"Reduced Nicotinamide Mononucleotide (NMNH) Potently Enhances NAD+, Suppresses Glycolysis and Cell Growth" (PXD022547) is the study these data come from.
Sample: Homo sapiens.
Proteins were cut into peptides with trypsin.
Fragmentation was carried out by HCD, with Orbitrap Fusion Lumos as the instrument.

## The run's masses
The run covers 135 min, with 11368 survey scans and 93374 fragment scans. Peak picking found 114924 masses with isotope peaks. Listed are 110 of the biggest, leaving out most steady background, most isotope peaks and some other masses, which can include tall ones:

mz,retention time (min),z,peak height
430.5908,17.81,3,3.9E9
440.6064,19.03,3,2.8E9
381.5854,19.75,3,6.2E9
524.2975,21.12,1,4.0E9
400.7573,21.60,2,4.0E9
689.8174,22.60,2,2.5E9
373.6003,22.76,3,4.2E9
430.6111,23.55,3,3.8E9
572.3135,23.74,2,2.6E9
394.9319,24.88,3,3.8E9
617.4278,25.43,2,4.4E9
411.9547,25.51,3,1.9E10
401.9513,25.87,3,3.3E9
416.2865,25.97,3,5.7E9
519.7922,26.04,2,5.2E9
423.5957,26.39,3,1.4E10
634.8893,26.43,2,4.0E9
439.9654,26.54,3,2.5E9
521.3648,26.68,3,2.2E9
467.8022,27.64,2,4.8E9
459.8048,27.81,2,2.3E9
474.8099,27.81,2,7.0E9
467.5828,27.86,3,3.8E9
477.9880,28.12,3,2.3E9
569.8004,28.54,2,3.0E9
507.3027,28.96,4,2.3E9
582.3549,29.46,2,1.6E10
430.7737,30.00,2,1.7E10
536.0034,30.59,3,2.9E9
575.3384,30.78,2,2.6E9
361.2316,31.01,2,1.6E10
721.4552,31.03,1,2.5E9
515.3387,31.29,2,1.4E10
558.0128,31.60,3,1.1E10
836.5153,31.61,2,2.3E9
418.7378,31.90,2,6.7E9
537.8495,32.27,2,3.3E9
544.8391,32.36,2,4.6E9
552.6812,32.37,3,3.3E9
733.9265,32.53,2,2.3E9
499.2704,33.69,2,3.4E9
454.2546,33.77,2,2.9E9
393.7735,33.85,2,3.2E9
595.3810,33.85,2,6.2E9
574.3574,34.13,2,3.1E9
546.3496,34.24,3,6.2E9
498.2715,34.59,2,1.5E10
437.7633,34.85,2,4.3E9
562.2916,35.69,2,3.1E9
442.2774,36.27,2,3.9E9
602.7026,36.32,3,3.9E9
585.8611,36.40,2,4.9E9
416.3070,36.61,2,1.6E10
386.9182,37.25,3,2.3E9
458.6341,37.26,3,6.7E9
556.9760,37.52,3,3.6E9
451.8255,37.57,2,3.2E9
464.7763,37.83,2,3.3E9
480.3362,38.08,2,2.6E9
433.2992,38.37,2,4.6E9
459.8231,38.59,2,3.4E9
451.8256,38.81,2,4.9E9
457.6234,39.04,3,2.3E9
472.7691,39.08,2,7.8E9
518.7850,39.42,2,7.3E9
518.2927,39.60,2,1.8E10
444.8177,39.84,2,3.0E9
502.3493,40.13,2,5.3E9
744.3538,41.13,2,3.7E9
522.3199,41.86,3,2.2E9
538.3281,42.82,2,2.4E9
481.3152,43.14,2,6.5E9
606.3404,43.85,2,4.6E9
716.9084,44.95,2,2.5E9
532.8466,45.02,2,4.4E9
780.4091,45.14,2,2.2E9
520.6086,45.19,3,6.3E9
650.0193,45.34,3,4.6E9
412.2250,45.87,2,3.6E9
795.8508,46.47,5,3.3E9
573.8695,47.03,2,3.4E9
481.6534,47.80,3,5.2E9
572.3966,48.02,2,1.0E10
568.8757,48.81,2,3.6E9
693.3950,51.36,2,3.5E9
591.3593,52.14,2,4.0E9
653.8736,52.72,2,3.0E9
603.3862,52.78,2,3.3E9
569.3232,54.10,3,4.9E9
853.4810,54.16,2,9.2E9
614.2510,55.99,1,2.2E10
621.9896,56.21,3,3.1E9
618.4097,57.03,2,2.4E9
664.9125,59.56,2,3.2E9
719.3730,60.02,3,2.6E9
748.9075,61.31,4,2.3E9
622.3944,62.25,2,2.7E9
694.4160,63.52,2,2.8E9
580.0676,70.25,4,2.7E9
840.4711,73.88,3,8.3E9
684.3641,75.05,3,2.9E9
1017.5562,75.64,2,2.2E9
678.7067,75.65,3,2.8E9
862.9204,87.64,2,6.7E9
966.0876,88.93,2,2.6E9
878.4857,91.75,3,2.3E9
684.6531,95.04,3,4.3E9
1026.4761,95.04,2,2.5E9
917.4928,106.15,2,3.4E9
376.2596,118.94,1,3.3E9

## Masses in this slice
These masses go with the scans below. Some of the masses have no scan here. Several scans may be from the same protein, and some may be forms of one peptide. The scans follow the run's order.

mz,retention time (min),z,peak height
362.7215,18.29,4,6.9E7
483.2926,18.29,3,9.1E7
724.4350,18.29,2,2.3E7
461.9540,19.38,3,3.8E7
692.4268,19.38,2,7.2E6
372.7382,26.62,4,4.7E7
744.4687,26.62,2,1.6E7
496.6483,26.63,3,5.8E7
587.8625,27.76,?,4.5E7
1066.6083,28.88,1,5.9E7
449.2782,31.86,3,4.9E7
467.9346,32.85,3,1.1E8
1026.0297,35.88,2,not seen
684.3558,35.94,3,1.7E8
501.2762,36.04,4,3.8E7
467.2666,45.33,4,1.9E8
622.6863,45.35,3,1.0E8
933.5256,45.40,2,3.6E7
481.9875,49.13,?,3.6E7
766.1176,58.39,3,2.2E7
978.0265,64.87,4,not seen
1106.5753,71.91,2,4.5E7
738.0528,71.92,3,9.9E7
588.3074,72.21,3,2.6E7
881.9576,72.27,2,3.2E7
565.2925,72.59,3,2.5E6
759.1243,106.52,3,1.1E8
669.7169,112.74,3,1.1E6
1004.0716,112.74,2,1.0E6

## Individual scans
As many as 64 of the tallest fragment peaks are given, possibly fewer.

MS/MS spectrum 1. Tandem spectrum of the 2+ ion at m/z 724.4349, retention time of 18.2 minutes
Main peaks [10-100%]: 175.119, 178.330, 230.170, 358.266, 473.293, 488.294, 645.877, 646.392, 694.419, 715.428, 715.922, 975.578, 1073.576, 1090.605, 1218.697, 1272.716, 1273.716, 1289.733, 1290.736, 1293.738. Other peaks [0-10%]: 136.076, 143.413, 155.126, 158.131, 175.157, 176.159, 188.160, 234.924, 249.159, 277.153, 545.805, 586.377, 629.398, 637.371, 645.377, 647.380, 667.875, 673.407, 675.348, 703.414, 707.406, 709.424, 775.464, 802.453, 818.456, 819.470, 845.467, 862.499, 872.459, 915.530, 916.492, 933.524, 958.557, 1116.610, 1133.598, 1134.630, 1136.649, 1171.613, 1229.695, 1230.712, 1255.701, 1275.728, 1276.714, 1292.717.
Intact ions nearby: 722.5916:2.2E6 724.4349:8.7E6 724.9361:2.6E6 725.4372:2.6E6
Labelled peaks:
175.12 → y1
775.46 → y4
862.50 → y5
975.58 → y6
488.29 → y6 2+
1090.61 → y7
545.81 → y7 2+
358.27 → b1
473.29 → b2
586.38 → b3
673.41 → b4
802.45 → b5
916.49 → b6
629.40 → y3-NH3
845.47 → y5-NH3
958.56 → y6-NH3
1073.58 → y7-NH3
715.43 → parent-H2O 2+
715.92 → parent-NH3 2+
230.17 → intact tag
Peptide: [TMT6plex]-KDISENK[TMT6plex]R
Confidence: 90%
Source protein: Heat shock cognate 71 kDa protein (HSPA8, P11142)

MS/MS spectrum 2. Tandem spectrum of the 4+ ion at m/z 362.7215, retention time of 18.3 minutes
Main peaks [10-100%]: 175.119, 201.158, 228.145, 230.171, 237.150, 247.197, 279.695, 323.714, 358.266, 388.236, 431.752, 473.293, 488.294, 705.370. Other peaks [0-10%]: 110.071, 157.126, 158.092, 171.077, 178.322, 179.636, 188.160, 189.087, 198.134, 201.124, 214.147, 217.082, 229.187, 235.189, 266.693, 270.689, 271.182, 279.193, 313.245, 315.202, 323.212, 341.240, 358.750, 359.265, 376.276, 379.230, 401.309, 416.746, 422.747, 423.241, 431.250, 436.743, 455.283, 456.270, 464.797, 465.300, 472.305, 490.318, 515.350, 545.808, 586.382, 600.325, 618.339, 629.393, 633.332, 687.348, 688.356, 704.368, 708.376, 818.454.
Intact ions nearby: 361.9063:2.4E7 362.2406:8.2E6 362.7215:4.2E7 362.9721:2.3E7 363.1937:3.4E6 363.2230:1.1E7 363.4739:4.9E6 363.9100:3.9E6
Same neutral mass as scan 1, at another charge and at about the same time. Recurring here: that scan's b1, b2, b3, y1, y6 2+ and y7 2+.
Labelled peaks:
175.12 → y1
266.69 → y2 2+
323.71 → y3 2+
388.24 → y4 2+
431.75 → y5 2+
488.29 → y6 2+
545.81 → y7 2+
358.27 → b1
179.64 → b1 2+
473.29 → b2
237.15 → b2 2+
586.38 → b3
158.09 → y1-NH3
515.35 → y2-NH3
629.39 → y3-NH3
315.20 → y3-NH3 2+
379.23 → y4-H2O 2+
422.75 → y5-H2O 2+
423.24 → y5-NH3 2+
455.28 → b2-H2O
456.27 → b2-NH3
228.15 → b2-H2O 2+
189.09 → int SE-CO
201.12 → int IS
217.08 → int SE
230.17 → intact tag
Peptide: [TMT6plex]-KDISENK[TMT6plex]R
Confidence: 55%
Close rivals: K[TMT6plex]DISENK[TMT6plex]R [45%]
The doubt is over which residue is modified.
Source protein: Heat shock cognate 71 kDa protein (HSPA8, P11142)

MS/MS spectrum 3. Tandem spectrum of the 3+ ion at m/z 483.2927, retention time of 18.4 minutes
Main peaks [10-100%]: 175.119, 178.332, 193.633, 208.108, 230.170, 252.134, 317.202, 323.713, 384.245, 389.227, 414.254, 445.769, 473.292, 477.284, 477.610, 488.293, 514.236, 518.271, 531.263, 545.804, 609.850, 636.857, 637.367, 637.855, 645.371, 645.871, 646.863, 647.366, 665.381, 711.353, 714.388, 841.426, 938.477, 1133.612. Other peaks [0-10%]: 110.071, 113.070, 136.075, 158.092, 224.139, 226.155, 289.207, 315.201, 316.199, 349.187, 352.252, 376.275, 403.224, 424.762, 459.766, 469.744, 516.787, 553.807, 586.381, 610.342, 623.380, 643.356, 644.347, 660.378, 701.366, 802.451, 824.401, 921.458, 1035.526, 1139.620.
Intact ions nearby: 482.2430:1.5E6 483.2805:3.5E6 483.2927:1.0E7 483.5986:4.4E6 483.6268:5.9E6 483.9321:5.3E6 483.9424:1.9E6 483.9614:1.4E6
Same neutral mass as scan 1, in a different charge state and at about the same time. A modification may sit on another residue here, which would move the fragments between the two sites. The peaks in common include scan 1's b2, b3, b5, y1, y6 2+ and y7 2+.
Labelled peaks:
175.12 → y1
323.71 → y3 2+
488.29 → y6 2+
545.80 → y7 2+
473.29 → b2
586.38 → b3
802.45 → b5
158.09 → y1-NH3
315.20 → y3-NH3 2+
477.28 → parent-H2O 3+
230.17 → intact tag
Peptide: K[TMT6plex]DISENK[TMT6plex]R
Confidence: 60%
Source protein: Heat shock cognate 71 kDa protein (HSPA8, P11142), if the peptide is right

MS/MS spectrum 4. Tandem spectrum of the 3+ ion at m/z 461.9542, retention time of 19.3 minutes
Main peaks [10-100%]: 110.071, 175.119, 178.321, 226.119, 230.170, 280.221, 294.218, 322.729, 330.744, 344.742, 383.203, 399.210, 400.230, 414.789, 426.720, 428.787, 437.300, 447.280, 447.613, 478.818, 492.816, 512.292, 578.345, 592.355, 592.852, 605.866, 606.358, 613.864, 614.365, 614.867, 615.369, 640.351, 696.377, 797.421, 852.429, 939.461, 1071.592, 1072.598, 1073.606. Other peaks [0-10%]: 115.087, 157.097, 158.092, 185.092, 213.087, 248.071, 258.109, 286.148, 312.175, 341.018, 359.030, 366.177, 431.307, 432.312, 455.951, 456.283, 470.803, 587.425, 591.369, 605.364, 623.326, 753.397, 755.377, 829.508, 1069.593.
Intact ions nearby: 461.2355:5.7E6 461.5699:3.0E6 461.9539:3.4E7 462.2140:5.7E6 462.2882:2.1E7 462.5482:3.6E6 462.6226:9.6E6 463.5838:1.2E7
Labelled peaks:
175.12 → y1
400.23 → y3
696.38 → y6
797.42 → y7
399.21 → y7 2+
587.43 → b1
294.22 → b1 2+
344.74 → b2 2+
428.79 → b4 2+
492.82 → b5 2+
605.36 → b7 2+
158.09 → y1-NH3
286.15 → y2-NH3
383.20 → y3-NH3
455.95 → parent-H2O 3+
456.28 → parent-NH3 3+
230.17 → intact tag
Peptide: [TMT6plex]-K[TMT6plex]TPAQPQR
Confidence: 99%
Source protein: Targeting protein for Xklp2 (TPX2, Q9ULW0)

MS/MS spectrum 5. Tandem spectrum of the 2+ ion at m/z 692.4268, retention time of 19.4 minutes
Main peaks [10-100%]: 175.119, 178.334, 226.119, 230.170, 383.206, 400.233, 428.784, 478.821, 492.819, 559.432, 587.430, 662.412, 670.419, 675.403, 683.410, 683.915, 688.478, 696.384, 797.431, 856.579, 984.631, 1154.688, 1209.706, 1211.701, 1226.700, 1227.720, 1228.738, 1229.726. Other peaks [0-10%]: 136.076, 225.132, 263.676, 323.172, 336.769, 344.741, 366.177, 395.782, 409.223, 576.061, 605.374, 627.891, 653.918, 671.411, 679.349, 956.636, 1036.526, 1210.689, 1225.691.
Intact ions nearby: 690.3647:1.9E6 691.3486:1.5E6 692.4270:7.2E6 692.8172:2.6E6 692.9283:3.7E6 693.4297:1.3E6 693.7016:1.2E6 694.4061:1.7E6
Same neutral mass as scan 4, at another charge and at about the same time. The peaks in common include that scan's b1, b4 2+, b5 2+, b7 2+, y1, y3, y6 and y7.
Labelled peaks:
175.12 → y1
400.23 → y3
696.38 → y6
797.43 → y7
587.43 → b1
688.48 → b2
856.58 → b4
428.78 → b4 2+
984.63 → b5
492.82 → b5 2+
605.37 → b7 2+
383.21 → y3-NH3
679.35 → y6-NH3
559.43 → a1
956.64 → a5
683.92 → parent-NH3 2+
226.12 → int QP
230.17 → intact tag
Peptide: [TMT6plex]-K[TMT6plex]TPAQPQR
Confidence: 95%
Source protein: Targeting protein for Xklp2 (TPX2, Q9ULW0)

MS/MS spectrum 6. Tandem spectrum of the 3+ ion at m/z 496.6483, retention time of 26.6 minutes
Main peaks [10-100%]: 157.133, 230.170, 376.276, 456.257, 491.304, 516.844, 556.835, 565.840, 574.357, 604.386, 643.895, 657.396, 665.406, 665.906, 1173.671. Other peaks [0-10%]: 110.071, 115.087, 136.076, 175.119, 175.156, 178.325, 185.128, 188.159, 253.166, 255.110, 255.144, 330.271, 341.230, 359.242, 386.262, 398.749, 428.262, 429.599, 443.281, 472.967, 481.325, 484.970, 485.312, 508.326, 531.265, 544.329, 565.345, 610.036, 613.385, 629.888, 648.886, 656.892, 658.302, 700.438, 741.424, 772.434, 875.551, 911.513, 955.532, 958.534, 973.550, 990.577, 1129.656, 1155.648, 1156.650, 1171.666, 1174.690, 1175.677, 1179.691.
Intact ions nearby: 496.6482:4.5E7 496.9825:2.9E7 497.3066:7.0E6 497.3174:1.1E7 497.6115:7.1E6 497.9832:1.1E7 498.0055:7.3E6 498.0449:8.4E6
Labelled peaks:
376.28 → y1
491.30 → y2
604.39 → y3
481.33 → y4 2+
516.84 → y5 2+
574.36 → y6 2+
472.97 → y8 3+
185.13 → b2
341.23 → b3
456.26 → b4
556.84 → b8 2+
508.33 → y5-NH3 2+
565.84 → y6-NH3 2+
643.90 → y7-NH3 2+
700.44 → y8-NH3 2+
255.14 → b5-H2O 2+
157.13 → a2
428.26 → a4
544.33 → int DAK[TMT6plex]
230.17 → intact tag
Peptide: ALRDAK[TMT6plex]LDK[TMT6plex]
Confidence: 99%
Source protein: Heat shock cognate 71 kDa protein (HSPA8, P11142) (or a close relative)

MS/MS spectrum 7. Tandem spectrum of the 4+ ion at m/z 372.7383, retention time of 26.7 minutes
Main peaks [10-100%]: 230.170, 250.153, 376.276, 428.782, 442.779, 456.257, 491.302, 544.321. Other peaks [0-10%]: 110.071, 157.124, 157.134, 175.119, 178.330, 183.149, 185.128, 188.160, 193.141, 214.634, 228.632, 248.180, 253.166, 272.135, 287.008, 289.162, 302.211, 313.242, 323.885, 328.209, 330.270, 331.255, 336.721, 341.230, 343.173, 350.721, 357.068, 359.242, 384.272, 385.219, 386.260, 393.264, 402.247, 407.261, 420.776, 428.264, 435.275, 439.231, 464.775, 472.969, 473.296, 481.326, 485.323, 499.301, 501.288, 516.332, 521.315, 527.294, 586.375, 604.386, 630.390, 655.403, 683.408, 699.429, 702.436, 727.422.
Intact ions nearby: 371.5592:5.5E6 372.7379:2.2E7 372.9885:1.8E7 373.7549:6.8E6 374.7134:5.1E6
The same neutral mass as scan 6, in a different charge state and at about the same time. Recurring here: that scan's b2, b3, b4, y1, y2, y3, y4 2+ and y8 3+.
Labelled peaks:
376.28 → y1
491.30 → y2
604.39 → y3
481.33 → y4 2+
435.28 → y7 3+
472.97 → y8 3+
185.13 → b2
341.23 → b3
456.26 → b4
228.63 → b4 2+
527.29 → b5
442.78 → b6 2+
473.30 → y2-H2O
586.38 → y3-H2O
439.23 → b4-NH3
157.13 → a2
428.26 → a4
499.30 → a5
343.17 → int RDA
385.22 → int LRD
230.17 → intact tag
Peptide: ALRDAK[TMT6plex]LDK[TMT6plex]
Confidence: 99%
Source protein: Heat shock cognate 71 kDa protein (HSPA8, P11142) (or a close relative)

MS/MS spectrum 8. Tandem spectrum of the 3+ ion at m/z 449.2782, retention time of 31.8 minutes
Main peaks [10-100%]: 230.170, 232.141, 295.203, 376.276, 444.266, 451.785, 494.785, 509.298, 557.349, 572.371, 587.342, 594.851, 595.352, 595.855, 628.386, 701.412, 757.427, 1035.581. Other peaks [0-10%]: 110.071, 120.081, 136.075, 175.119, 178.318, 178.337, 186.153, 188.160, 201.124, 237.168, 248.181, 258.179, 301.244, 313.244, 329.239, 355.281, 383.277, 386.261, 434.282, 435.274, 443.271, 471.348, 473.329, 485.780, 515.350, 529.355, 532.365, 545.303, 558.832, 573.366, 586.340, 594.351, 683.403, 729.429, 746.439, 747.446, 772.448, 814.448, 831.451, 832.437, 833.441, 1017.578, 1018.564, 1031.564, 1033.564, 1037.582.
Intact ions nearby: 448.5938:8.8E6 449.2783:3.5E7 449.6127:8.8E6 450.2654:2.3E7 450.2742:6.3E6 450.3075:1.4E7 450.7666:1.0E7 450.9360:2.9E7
Labelled peaks:
376.28 → y1
295.20 → y3 2+
451.79 → y6 2+
509.30 → y7 2+
329.24 → b1
444.27 → b2
557.35 → b3
628.39 → b4
757.43 → b5
814.45 → b6
485.78 → b7 2+
515.35 → y2-NH3
258.18 → y2-NH3 2+
572.37 → y3-NH3
701.41 → y4-NH3
772.45 → y5-NH3
301.24 → a1
529.36 → a3
443.27 → parent-H2O 3+
230.17 → intact tag
Peptide: [TMT6plex]-VDIAEGRK[TMT6plex]
Confidence: 99%
Source protein: Eukaryotic translation initiation factor 4H (EIF4H, Q15056)

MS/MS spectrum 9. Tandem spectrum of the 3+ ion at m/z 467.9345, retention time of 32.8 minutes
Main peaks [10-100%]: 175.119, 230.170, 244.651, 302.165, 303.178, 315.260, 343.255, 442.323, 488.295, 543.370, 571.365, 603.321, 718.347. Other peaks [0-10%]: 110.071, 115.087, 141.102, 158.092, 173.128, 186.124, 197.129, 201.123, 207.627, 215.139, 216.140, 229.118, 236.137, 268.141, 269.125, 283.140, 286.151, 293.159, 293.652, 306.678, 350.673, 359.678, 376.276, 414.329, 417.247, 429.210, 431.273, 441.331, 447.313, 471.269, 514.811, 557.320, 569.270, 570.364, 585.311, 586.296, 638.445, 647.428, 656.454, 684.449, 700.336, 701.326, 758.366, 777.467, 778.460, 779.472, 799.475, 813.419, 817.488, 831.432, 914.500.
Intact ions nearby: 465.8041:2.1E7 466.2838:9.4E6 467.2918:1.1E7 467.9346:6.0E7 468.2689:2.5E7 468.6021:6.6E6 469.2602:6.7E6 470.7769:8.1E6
Labelled peaks:
175.12 → y1
718.35 → y5
359.68 → y5 2+
831.43 → y6
442.32 → b2
571.37 → b3
684.45 → b4
158.09 → y1-NH3
286.15 → y2-H2O
700.34 → y5-H2O
701.33 → y5-NH3
350.67 → y5-H2O 2+
813.42 → y6-H2O
414.33 → a2
543.37 → a3
656.45 → a4
230.17 → intact tag
Peptide: [TMT6plex]-VLELEERER
Confidence: 55%
Source protein: Isoform 2 of Janus kinase and microtubule-interacting protein 1 (JAKMIP1, Q96N16-2) (or a close relative), if the peptide is right

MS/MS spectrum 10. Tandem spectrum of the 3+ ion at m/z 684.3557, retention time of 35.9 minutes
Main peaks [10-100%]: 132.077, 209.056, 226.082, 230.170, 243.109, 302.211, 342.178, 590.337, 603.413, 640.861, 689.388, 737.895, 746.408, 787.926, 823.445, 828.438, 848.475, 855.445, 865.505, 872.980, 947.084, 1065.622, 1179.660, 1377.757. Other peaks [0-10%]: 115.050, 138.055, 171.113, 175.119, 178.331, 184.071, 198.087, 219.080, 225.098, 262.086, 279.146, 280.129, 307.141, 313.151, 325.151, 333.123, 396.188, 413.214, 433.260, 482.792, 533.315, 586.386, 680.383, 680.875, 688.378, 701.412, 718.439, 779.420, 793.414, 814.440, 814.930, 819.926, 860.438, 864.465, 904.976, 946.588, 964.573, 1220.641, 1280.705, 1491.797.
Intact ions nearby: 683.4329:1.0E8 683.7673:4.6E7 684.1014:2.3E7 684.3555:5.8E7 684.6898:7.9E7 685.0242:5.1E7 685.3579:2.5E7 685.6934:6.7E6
Labelled peaks:
175.12 → y1
603.41 → y3
302.21 → y3 2+
718.44 → y4
865.51 → y5
433.26 → y5 2+
964.57 → y6
482.79 → y6 2+
1065.62 → y7
533.32 → y7 2+
1179.66 → y8
590.34 → y8 2+
1280.71 → y9
640.86 → y9 2+
1377.76 → y10
689.39 → y10 2+
1491.80 → y11
746.41 → y11 2+
819.93 → y12 2+
855.45 → y13 2+
904.98 → y14 2+
243.11 → b2
342.18 → b3
413.21 → b4
586.39 → y3-NH3
701.41 → y4-NH3
848.48 → y5-NH3
680.38 → y10-H2O 2+
680.88 → y10-NH3 2+
737.90 → y11-NH3 2+
787.93 → y12-CH4SO 2+
823.45 → y13-CH4SO 2+
872.98 → y14-CH4SO 2+
225.10 → b2-H2O
226.08 → b2-NH3
325.15 → b3-NH3
396.19 → b4-NH3
171.11 → int VA
219.08 → int AM[Oxidation]
262.09 → int M[Oxidation]N
313.15 → int NPT
333.12 → int AM[Oxidation]N
230.17 → intact tag
Peptide: NQVAM[Oxidation]NPTNTVFDAK[TMT6plex]R
Confidence: 99%
Source protein: Heat shock cognate 71 kDa protein (HSPA8, P11142)

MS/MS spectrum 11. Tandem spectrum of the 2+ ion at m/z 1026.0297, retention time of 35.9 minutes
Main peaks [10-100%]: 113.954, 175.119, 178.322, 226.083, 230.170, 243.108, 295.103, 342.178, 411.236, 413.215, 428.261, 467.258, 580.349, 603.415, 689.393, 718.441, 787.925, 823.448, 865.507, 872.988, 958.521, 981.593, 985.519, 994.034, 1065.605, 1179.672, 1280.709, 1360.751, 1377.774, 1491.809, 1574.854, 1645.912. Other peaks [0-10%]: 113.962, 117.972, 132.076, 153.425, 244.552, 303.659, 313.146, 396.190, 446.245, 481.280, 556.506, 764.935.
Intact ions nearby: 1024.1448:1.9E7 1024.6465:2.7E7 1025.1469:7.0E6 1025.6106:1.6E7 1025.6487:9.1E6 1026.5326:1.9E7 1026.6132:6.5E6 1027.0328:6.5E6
The same neutral mass as scan 10, in a different charge state and at about the same time. Shared peaks include scan 10's y3, y4, y5, y8, y9, y10, y10 2+ and y11.
Labelled peaks:
175.12 → y1
603.42 → y3
718.44 → y4
865.51 → y5
1179.67 → y8
1280.71 → y9
1377.77 → y10
689.39 → y10 2+
1491.81 → y11
243.11 → b2
342.18 → b3
413.22 → b4
1360.75 → y10-NH3
1574.85 → y12-CH4SO
226.08 → b2-NH3
396.19 → b4-NH3
994.03 → parent-CH4SO 2+
230.17 → intact tag
Peptide: NQVAM[Oxidation]NPTNTVFDAK[TMT6plex]R
Confidence: 99%
Source protein: Heat shock cognate 71 kDa protein (HSPA8, P11142)

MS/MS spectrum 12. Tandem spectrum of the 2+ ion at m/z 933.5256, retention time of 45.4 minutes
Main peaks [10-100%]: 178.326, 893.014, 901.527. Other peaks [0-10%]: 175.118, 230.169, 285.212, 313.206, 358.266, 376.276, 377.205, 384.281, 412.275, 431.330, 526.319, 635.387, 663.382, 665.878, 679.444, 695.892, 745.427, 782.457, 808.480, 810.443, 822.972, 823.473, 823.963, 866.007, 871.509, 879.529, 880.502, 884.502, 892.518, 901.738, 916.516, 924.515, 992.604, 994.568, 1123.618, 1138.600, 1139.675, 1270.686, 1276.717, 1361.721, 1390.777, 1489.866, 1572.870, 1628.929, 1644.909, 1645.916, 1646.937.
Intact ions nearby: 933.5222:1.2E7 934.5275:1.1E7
Labelled peaks:
175.12 → y1
679.44 → y3
808.48 → y4
879.53 → y5
992.60 → y6
1139.68 → y7
1390.78 → y9
695.89 → y9 2+
745.43 → y10 2+
377.21 → b1
412.28 → b2-CH4SO
526.32 → b3-CH4SO
810.44 → b5-CH4SO
994.57 → b7-CH4SO
901.53 → parent-CH4SO 2+
924.52 → parent-H2O 2+
230.17 → intact tag
Peptide: [TMT6plex]-M[Oxidation]VNHFIAEFK[TMT6plex]R
Confidence: 90%
Source protein: Heat shock cognate 71 kDa protein (HSPA8, P11142)

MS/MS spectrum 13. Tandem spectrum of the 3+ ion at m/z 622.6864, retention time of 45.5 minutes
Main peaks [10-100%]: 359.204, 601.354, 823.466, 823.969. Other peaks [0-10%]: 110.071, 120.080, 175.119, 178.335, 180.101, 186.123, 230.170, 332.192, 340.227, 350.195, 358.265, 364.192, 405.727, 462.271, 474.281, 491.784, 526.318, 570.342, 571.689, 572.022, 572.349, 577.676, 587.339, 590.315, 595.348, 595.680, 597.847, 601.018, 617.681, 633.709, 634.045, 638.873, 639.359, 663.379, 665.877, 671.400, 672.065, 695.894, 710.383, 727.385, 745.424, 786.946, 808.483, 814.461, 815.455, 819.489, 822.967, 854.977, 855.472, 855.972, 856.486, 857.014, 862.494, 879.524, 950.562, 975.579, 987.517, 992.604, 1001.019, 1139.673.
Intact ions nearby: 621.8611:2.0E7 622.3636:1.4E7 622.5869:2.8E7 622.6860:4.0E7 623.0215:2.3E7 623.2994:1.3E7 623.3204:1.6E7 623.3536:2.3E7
The same neutral mass as scan 12, in a different charge state and at about the same time. The peaks in common include scan 12's y1, y4, y5, y6, y7, y9 2+ and y10 2+.
Labelled peaks:
175.12 → y1
340.23 → y3 2+
808.48 → y4
879.52 → y5
992.60 → y6
1139.67 → y7
570.34 → y7 2+
638.87 → y8 2+
695.89 → y9 2+
745.42 → y10 2+
590.32 → b3
727.39 → b4
364.19 → b4 2+
987.52 → b6
862.49 → y5-NH3
975.58 → y6-NH3
526.32 → b3-CH4SO
663.38 → b4-CH4SO
601.35 → parent-CH4SO 3+
110.07 → imm(H)
120.08 → imm(F)
230.17 → intact tag
Peptide: [TMT6plex]-M[Oxidation]VNHFIAEFK[TMT6plex]R
Confidence: 99%
Source protein: Heat shock cognate 71 kDa protein (HSPA8, P11142)

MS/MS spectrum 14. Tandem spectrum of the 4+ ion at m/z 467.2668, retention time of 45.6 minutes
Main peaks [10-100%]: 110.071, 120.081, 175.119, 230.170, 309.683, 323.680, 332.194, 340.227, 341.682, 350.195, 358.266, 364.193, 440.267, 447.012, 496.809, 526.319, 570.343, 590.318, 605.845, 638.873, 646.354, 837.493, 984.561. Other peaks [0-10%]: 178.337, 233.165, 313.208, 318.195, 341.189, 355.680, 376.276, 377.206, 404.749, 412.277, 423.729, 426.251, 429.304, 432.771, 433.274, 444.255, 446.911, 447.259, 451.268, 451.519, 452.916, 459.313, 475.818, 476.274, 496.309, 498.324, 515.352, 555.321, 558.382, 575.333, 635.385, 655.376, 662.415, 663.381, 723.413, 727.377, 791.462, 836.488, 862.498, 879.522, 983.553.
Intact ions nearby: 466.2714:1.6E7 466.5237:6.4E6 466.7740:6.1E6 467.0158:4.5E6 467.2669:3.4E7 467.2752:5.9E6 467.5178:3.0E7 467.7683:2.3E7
Same neutral mass as scan 13, in a different charge state and at about the same time. Recurring here: that scan's b3, b4, b4 2+, y1, y3 2+, y5, y7 2+ and y8 2+.
Labelled peaks:
175.12 → y1
340.23 → y3 2+
404.75 → y4 2+
879.52 → y5
440.27 → y5 2+
496.81 → y6 2+
570.34 → y7 2+
638.87 → y8 2+
426.25 → y8 3+
377.21 → b1
476.27 → b2
590.32 → b3
727.38 → b4
364.19 → b4 2+
515.35 → y2-NH3
662.42 → y3-NH3
791.46 → y4-NH3
862.50 → y5-NH3
412.28 → b2-CH4SO
526.32 → b3-CH4SO
663.38 → b4-CH4SO
355.68 → b4-NH3 2+
451.27 → parent-CH4SO 4+
110.07 → imm(H)
120.08 → imm(F)
230.17 → intact tag
451.52 → parent-CH4SO 4+ isotope
Peptide: [TMT6plex]-M[Oxidation]VNHFIAEFK[TMT6plex]R
Confidence: 99%
Source protein: Heat shock cognate 71 kDa protein (HSPA8, P11142)

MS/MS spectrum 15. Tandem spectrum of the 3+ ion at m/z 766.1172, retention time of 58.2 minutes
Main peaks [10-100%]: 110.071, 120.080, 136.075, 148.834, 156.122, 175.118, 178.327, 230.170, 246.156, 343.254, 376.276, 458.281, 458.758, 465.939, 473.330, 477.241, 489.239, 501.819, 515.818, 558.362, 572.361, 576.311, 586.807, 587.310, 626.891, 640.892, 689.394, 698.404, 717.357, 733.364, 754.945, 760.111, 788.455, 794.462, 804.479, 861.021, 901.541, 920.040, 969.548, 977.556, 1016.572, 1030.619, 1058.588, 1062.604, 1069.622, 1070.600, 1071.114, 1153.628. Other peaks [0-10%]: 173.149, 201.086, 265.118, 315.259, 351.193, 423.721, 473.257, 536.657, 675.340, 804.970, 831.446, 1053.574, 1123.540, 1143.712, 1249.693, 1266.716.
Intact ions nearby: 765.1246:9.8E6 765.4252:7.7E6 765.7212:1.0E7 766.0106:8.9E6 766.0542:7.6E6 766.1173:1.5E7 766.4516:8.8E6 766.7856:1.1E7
Labelled peaks:
175.12 → y1
477.24 → y5
576.31 → y6
689.39 → y7
788.46 → y8
901.54 → y9
1016.57 → y10
1153.63 → y11
1266.72 → y12
920.04 → y15 2+
977.56 → y16 2+
343.25 → b1
458.28 → b2
1030.62 → b5
515.82 → b5 2+
1143.71 → b6
572.36 → b6 2+
640.89 → b7 2+
698.40 → b8 2+
754.95 → b9 2+
804.48 → b10 2+
861.02 → b11 2+
1249.69 → y12-NH3
315.26 → a1
760.11 → parent-H2O 3+
110.07 → imm(H)
230.17 → intact tag
Peptide: [TMT6plex]-LDK[TMT6plex]SQIHDIVLVGGSTR
Confidence: 99%
Source protein: Heat shock cognate 71 kDa protein (HSPA8, P11142)

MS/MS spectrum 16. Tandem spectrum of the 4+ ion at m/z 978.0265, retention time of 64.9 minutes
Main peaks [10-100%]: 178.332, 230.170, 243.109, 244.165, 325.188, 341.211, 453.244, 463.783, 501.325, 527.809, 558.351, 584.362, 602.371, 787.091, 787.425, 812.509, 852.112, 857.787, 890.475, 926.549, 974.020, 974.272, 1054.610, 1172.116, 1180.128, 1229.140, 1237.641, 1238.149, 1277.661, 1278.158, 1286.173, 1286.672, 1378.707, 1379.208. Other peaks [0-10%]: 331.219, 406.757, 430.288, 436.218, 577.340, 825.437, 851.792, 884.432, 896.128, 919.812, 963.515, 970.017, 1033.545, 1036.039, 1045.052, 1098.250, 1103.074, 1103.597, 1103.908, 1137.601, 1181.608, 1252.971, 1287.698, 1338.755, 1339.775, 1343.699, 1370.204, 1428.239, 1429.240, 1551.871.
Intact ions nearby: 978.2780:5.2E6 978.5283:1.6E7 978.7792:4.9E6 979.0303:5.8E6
Labelled peaks:
890.48 → y5
1180.13 → y19 2+
787.09 → y19 3+
1237.64 → y20 2+
825.44 → y20 3+
1286.17 → y21 2+
857.79 → y21 3+
1378.71 → y23 2+
1428.24 → y24 2+
331.22 → b1
430.29 → b2
501.33 → b3
602.37 → b4
812.51 → b6
926.55 → b7
1054.61 → b8
1338.76 → b11
1036.04 → y16-NH3 2+
1229.14 → y20-NH3 2+
1277.66 → y21-NH3 2+
1370.20 → y23-NH3 2+
584.36 → b4-H2O
243.11 → int NQ
325.19 → int PLN
453.24 → int PLNQ
230.17 → intact tag
787.43 → y19 3+ isotope
1238.15 → y20 2+ isotope
1278.16 → y21-NH3 2+ isotope
1286.67 → y21 2+ isotope
1379.21 → y23 2+ isotope
Peptide: [TMT6plex]-TVATPLNQVANPN[Deamidated]SAIFGGARPREEVVQK[TMT6plex]EQE
Confidence: 70%
Source protein: Eukaryotic translation initiation factor 4H (EIF4H, Q15056), if the peptide is right

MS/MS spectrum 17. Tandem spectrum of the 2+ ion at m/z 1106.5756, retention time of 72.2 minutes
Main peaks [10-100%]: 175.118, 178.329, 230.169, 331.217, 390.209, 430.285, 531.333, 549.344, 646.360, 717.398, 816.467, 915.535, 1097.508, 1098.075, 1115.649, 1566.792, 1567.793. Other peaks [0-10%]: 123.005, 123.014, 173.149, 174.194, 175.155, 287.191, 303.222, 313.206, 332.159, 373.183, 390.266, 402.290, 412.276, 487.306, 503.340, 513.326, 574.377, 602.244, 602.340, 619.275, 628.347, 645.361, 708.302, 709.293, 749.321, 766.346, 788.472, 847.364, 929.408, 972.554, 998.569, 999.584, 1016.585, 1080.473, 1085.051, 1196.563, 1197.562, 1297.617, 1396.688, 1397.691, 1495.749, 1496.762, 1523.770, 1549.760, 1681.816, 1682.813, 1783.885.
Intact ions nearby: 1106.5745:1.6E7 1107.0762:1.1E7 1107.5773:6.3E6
Labelled peaks:
175.12 → y1
390.21 → y3
619.28 → y5
766.35 → y6
929.41 → y7
1097.51 → y9
1196.56 → y10
1297.62 → y11
1396.69 → y12
1495.75 → y13
1566.79 → y14
1681.82 → y15
331.22 → b1
430.29 → b2
531.33 → b3
646.36 → b4
717.40 → b5
816.47 → b6
915.54 → b7
1016.59 → b8
1115.65 → b9
373.18 → y3-NH3
749.32 → y6-NH3
1080.47 → y9-NH3
1549.76 → y14-NH3
412.28 → b2-H2O
513.33 → b3-H2O
628.35 → b4-H2O
998.57 → b8-H2O
303.22 → a1
402.29 → a2
503.34 → a3
788.47 → a6
332.16 → int PAY
708.30 → int PAYFND
230.17 → intact tag
1197.56 → y10 isotope
1397.69 → y12 isotope
1496.76 → y13 isotope
1567.79 → y14 isotope
Peptide: [TMT6plex]-TVTN[Deamidated]AVVTVPAYFNDSQR
Confidence: 99%
Source protein: Heat shock cognate 71 kDa protein (HSPA8, P11142)

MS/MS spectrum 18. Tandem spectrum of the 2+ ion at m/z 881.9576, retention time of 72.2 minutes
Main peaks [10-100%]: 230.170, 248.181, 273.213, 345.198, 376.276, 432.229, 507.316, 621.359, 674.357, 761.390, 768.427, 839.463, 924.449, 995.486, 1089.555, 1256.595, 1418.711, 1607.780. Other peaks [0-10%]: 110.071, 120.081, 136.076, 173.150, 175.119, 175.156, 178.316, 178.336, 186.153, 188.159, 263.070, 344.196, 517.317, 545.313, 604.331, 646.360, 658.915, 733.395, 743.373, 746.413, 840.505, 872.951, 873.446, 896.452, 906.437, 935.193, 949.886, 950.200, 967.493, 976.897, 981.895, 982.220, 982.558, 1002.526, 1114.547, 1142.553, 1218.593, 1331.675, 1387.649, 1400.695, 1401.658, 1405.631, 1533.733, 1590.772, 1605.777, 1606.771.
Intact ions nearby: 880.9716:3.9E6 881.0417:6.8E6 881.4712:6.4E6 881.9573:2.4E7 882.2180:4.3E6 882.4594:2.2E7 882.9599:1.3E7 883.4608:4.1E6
Labelled peaks:
376.28 → y1
507.32 → y2
621.36 → y3
768.43 → y4
839.46 → y5
1002.53 → y6
1089.56 → y7
1218.59 → y8
1331.68 → y9
1418.71 → y10
345.20 → b1
432.23 → b2
545.31 → b3
674.36 → b4
761.39 → b5
924.45 → b6
995.49 → b7
1142.55 → b8
1256.60 → b9
1387.65 → b10
604.33 → y3-NH3
1400.70 → y10-H2O
743.37 → b5-H2O
906.44 → b6-H2O
517.32 → a3
646.36 → a4
733.40 → a5
896.45 → a6
967.49 → a7
872.95 → parent-H2O 2+
873.45 → parent-NH3 2+
120.08 → imm(F)
136.08 → imm(Y)
230.17 → intact tag
Peptide: [TMT6plex]-N[Deamidated]SLESYAFNMK[TMT6plex]
Confidence: 99%
Source protein: Heat shock cognate 71 kDa protein (HSPA8, P11142)

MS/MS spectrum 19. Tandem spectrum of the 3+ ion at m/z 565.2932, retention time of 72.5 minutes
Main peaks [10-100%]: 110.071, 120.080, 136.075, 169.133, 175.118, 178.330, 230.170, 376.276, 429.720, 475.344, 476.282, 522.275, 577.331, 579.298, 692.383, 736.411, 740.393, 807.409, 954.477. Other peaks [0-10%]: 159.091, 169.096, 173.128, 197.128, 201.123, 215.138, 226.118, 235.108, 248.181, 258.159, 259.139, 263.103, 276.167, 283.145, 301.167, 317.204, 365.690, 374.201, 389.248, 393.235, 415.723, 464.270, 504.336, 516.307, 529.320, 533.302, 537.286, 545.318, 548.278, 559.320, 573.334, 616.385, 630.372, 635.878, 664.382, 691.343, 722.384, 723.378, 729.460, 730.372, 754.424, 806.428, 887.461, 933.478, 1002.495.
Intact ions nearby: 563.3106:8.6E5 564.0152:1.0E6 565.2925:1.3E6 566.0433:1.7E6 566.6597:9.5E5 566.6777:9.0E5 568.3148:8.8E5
Labelled peaks:
175.12 → y1
276.17 → y2
389.25 → y3
476.28 → y4
577.33 → y5
740.39 → y6
887.46 → y7
1002.50 → y8
393.24 → b1
522.28 → b2
579.30 → b3
692.38 → b4
807.41 → b5
954.48 → b6
258.16 → y2-H2O
259.14 → y2-NH3
559.32 → y5-H2O
722.38 → y6-H2O
173.13 → int SI-CO
197.13 → int IT-H2O
201.12 → int SI
215.14 → int IT
235.11 → int DF-CO
263.10 → int DF
120.08 → imm(F)
136.08 → imm(Y)
230.17 → intact tag
Peptide: [TMT6plex]-YEGIDFYTSITR
Confidence: 99%
Source protein: Heat shock cognate 71 kDa protein (HSPA8, P11142) (or a close relative)

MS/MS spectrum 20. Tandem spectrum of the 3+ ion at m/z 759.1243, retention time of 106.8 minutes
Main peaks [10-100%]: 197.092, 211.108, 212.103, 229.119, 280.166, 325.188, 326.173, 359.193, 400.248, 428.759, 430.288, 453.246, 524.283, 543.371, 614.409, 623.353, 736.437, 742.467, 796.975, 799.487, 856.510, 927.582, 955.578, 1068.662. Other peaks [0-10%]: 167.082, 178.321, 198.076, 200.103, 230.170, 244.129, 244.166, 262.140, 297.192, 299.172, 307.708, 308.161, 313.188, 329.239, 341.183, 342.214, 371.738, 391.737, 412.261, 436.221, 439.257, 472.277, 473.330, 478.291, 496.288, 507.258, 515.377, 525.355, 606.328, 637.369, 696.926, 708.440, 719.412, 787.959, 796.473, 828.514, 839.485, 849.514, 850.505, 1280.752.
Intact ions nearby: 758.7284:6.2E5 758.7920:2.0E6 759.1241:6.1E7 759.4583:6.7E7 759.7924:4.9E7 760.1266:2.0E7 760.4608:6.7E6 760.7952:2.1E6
Labelled peaks: nothing assigned
Peptide: unknown

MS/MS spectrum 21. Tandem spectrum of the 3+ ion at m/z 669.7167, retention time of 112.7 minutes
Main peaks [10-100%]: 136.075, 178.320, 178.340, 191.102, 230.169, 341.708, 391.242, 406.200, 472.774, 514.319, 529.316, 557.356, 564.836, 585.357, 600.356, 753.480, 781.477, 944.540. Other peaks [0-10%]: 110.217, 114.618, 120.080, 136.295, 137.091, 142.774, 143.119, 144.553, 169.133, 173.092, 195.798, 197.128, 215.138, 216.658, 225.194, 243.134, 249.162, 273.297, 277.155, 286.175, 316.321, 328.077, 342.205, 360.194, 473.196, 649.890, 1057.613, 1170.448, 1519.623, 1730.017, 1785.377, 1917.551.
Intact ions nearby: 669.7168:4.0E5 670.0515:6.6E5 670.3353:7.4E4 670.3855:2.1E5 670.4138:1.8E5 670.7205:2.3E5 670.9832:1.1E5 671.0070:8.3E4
Labelled peaks:
191.10 → y2
514.32 → b4
585.36 → b5
781.48 → b7
944.54 → b8
173.09 → y2-H2O
286.18 → y3-H2O
753.48 → a7
169.13 → int PV-CO
197.13 → int PV
215.14 → int LT
243.13 → int LE
249.16 → int YL-CO
277.16 → int YL
342.21 → int VLE
360.19 → int PVY
406.20 → int LEY
136.08 → imm(Y)
230.17 → intact tag
Peptide: [TMT6plex]-VGAGAPVYLAAVLEYLTA
Confidence: 90%
Source protein: Histone H2A type 1-D (H2AC7, P20671) (or a close relative)

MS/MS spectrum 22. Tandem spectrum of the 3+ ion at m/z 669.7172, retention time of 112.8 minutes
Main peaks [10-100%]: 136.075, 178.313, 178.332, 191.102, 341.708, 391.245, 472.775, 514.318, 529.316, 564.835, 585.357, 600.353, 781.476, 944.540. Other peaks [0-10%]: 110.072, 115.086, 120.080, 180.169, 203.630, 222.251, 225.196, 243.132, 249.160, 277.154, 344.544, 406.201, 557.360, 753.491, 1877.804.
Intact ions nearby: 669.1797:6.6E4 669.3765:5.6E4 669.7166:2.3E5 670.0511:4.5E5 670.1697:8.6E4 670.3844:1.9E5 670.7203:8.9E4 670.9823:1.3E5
Same precursor as scan 21 and at about the same time. Shared peaks include scan 21's b4, b5, b7, b8 and y2.
Labelled peaks:
191.10 → y2
514.32 → b4
585.36 → b5
781.48 → b7
944.54 → b8
557.36 → a5
136.08 → imm(Y)
Peptide: [TMT6plex]-VGAGAPVYLAAVLEYLTA
Confidence: 90%
Source protein: Histone H2A type 1-D (H2AC7, P20671) (or a close relative)

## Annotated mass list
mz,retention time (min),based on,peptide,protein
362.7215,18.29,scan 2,[TMT6plex]-KDISENK[TMT6plex]R (site uncertain),HSPA8
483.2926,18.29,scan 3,K[TMT6plex]DISENK[TMT6plex]R (uncertain),"HSPA8, if the peptide is right"
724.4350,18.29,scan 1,[TMT6plex]-KDISENK[TMT6plex]R,HSPA8
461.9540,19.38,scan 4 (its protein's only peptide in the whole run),[TMT6plex]-K[TMT6plex]TPAQPQR,TPX2 (rests on one peptide)
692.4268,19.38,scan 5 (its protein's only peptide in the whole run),[TMT6plex]-K[TMT6plex]TPAQPQR,TPX2 (rests on one peptide)
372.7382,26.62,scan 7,ALRDAK[TMT6plex]LDK[TMT6plex],HSPA8 (or a close relative)
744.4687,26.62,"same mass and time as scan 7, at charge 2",ALRDAK[TMT6plex]LDK[TMT6plex],HSPA8 (or a close relative)
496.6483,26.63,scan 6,ALRDAK[TMT6plex]LDK[TMT6plex],HSPA8 (or a close relative)
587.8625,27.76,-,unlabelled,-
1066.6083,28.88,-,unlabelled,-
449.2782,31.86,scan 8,[TMT6plex]-VDIAEGRK[TMT6plex],EIF4H
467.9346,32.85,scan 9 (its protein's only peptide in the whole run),[TMT6plex]-VLELEERER (uncertain),"JAKMIP1 (or a close relative), if the peptide is right (rests on one peptide)"
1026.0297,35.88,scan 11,NQVAM[Oxidation]NPTNTVFDAK[TMT6plex]R,HSPA8
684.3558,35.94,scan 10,NQVAM[Oxidation]NPTNTVFDAK[TMT6plex]R,HSPA8
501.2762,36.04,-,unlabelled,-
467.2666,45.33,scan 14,[TMT6plex]-M[Oxidation]VNHFIAEFK[TMT6plex]R,HSPA8
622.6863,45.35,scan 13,[TMT6plex]-M[Oxidation]VNHFIAEFK[TMT6plex]R,HSPA8
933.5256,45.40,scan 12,[TMT6plex]-M[Oxidation]VNHFIAEFK[TMT6plex]R,HSPA8
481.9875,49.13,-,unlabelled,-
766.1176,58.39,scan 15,[TMT6plex]-LDK[TMT6plex]SQIHDIVLVGGSTR,HSPA8
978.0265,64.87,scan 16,[TMT6plex]-TVATPLNQVANPN[Deamidated]SAIFGGARPREEVVQK[TMT6plex]EQE (uncertain),"EIF4H, if the peptide is right"
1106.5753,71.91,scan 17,[TMT6plex]-TVTN[Deamidated]AVVTVPAYFNDSQR,HSPA8
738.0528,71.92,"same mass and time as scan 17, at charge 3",[TMT6plex]-TVTN[Deamidated]AVVTVPAYFNDSQR,HSPA8
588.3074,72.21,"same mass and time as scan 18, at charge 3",[TMT6plex]-N[Deamidated]SLESYAFNMK[TMT6plex],HSPA8
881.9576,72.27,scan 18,[TMT6plex]-N[Deamidated]SLESYAFNMK[TMT6plex],HSPA8
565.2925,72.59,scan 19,[TMT6plex]-YEGIDFYTSITR,HSPA8 (or a close relative)
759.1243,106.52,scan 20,unlabelled,-
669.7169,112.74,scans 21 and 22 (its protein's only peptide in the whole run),[TMT6plex]-VGAGAPVYLAAVLEYLTA,H2AC7 (or a close relative) (rests on one peptide)
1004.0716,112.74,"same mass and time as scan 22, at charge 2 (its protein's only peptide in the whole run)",[TMT6plex]-VGAGAPVYLAAVLEYLTA,H2AC7 (or a close relative) (rests on one peptide)

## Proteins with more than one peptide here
- Scans 1, 2, 6, 7, 10, 11, 12, 13, 14, 15, 17, 18 and 19: 8 peptides of Heat shock cognate 71 kDa protein (HSPA8, P11142). These scans cover residues 57-72, 138-155, 237-247, 251-258, 288-299, 320-342 and 540-550 of its 646 residues. 2 of the peptides could also come from a close relative. Scan 3 may belong here too.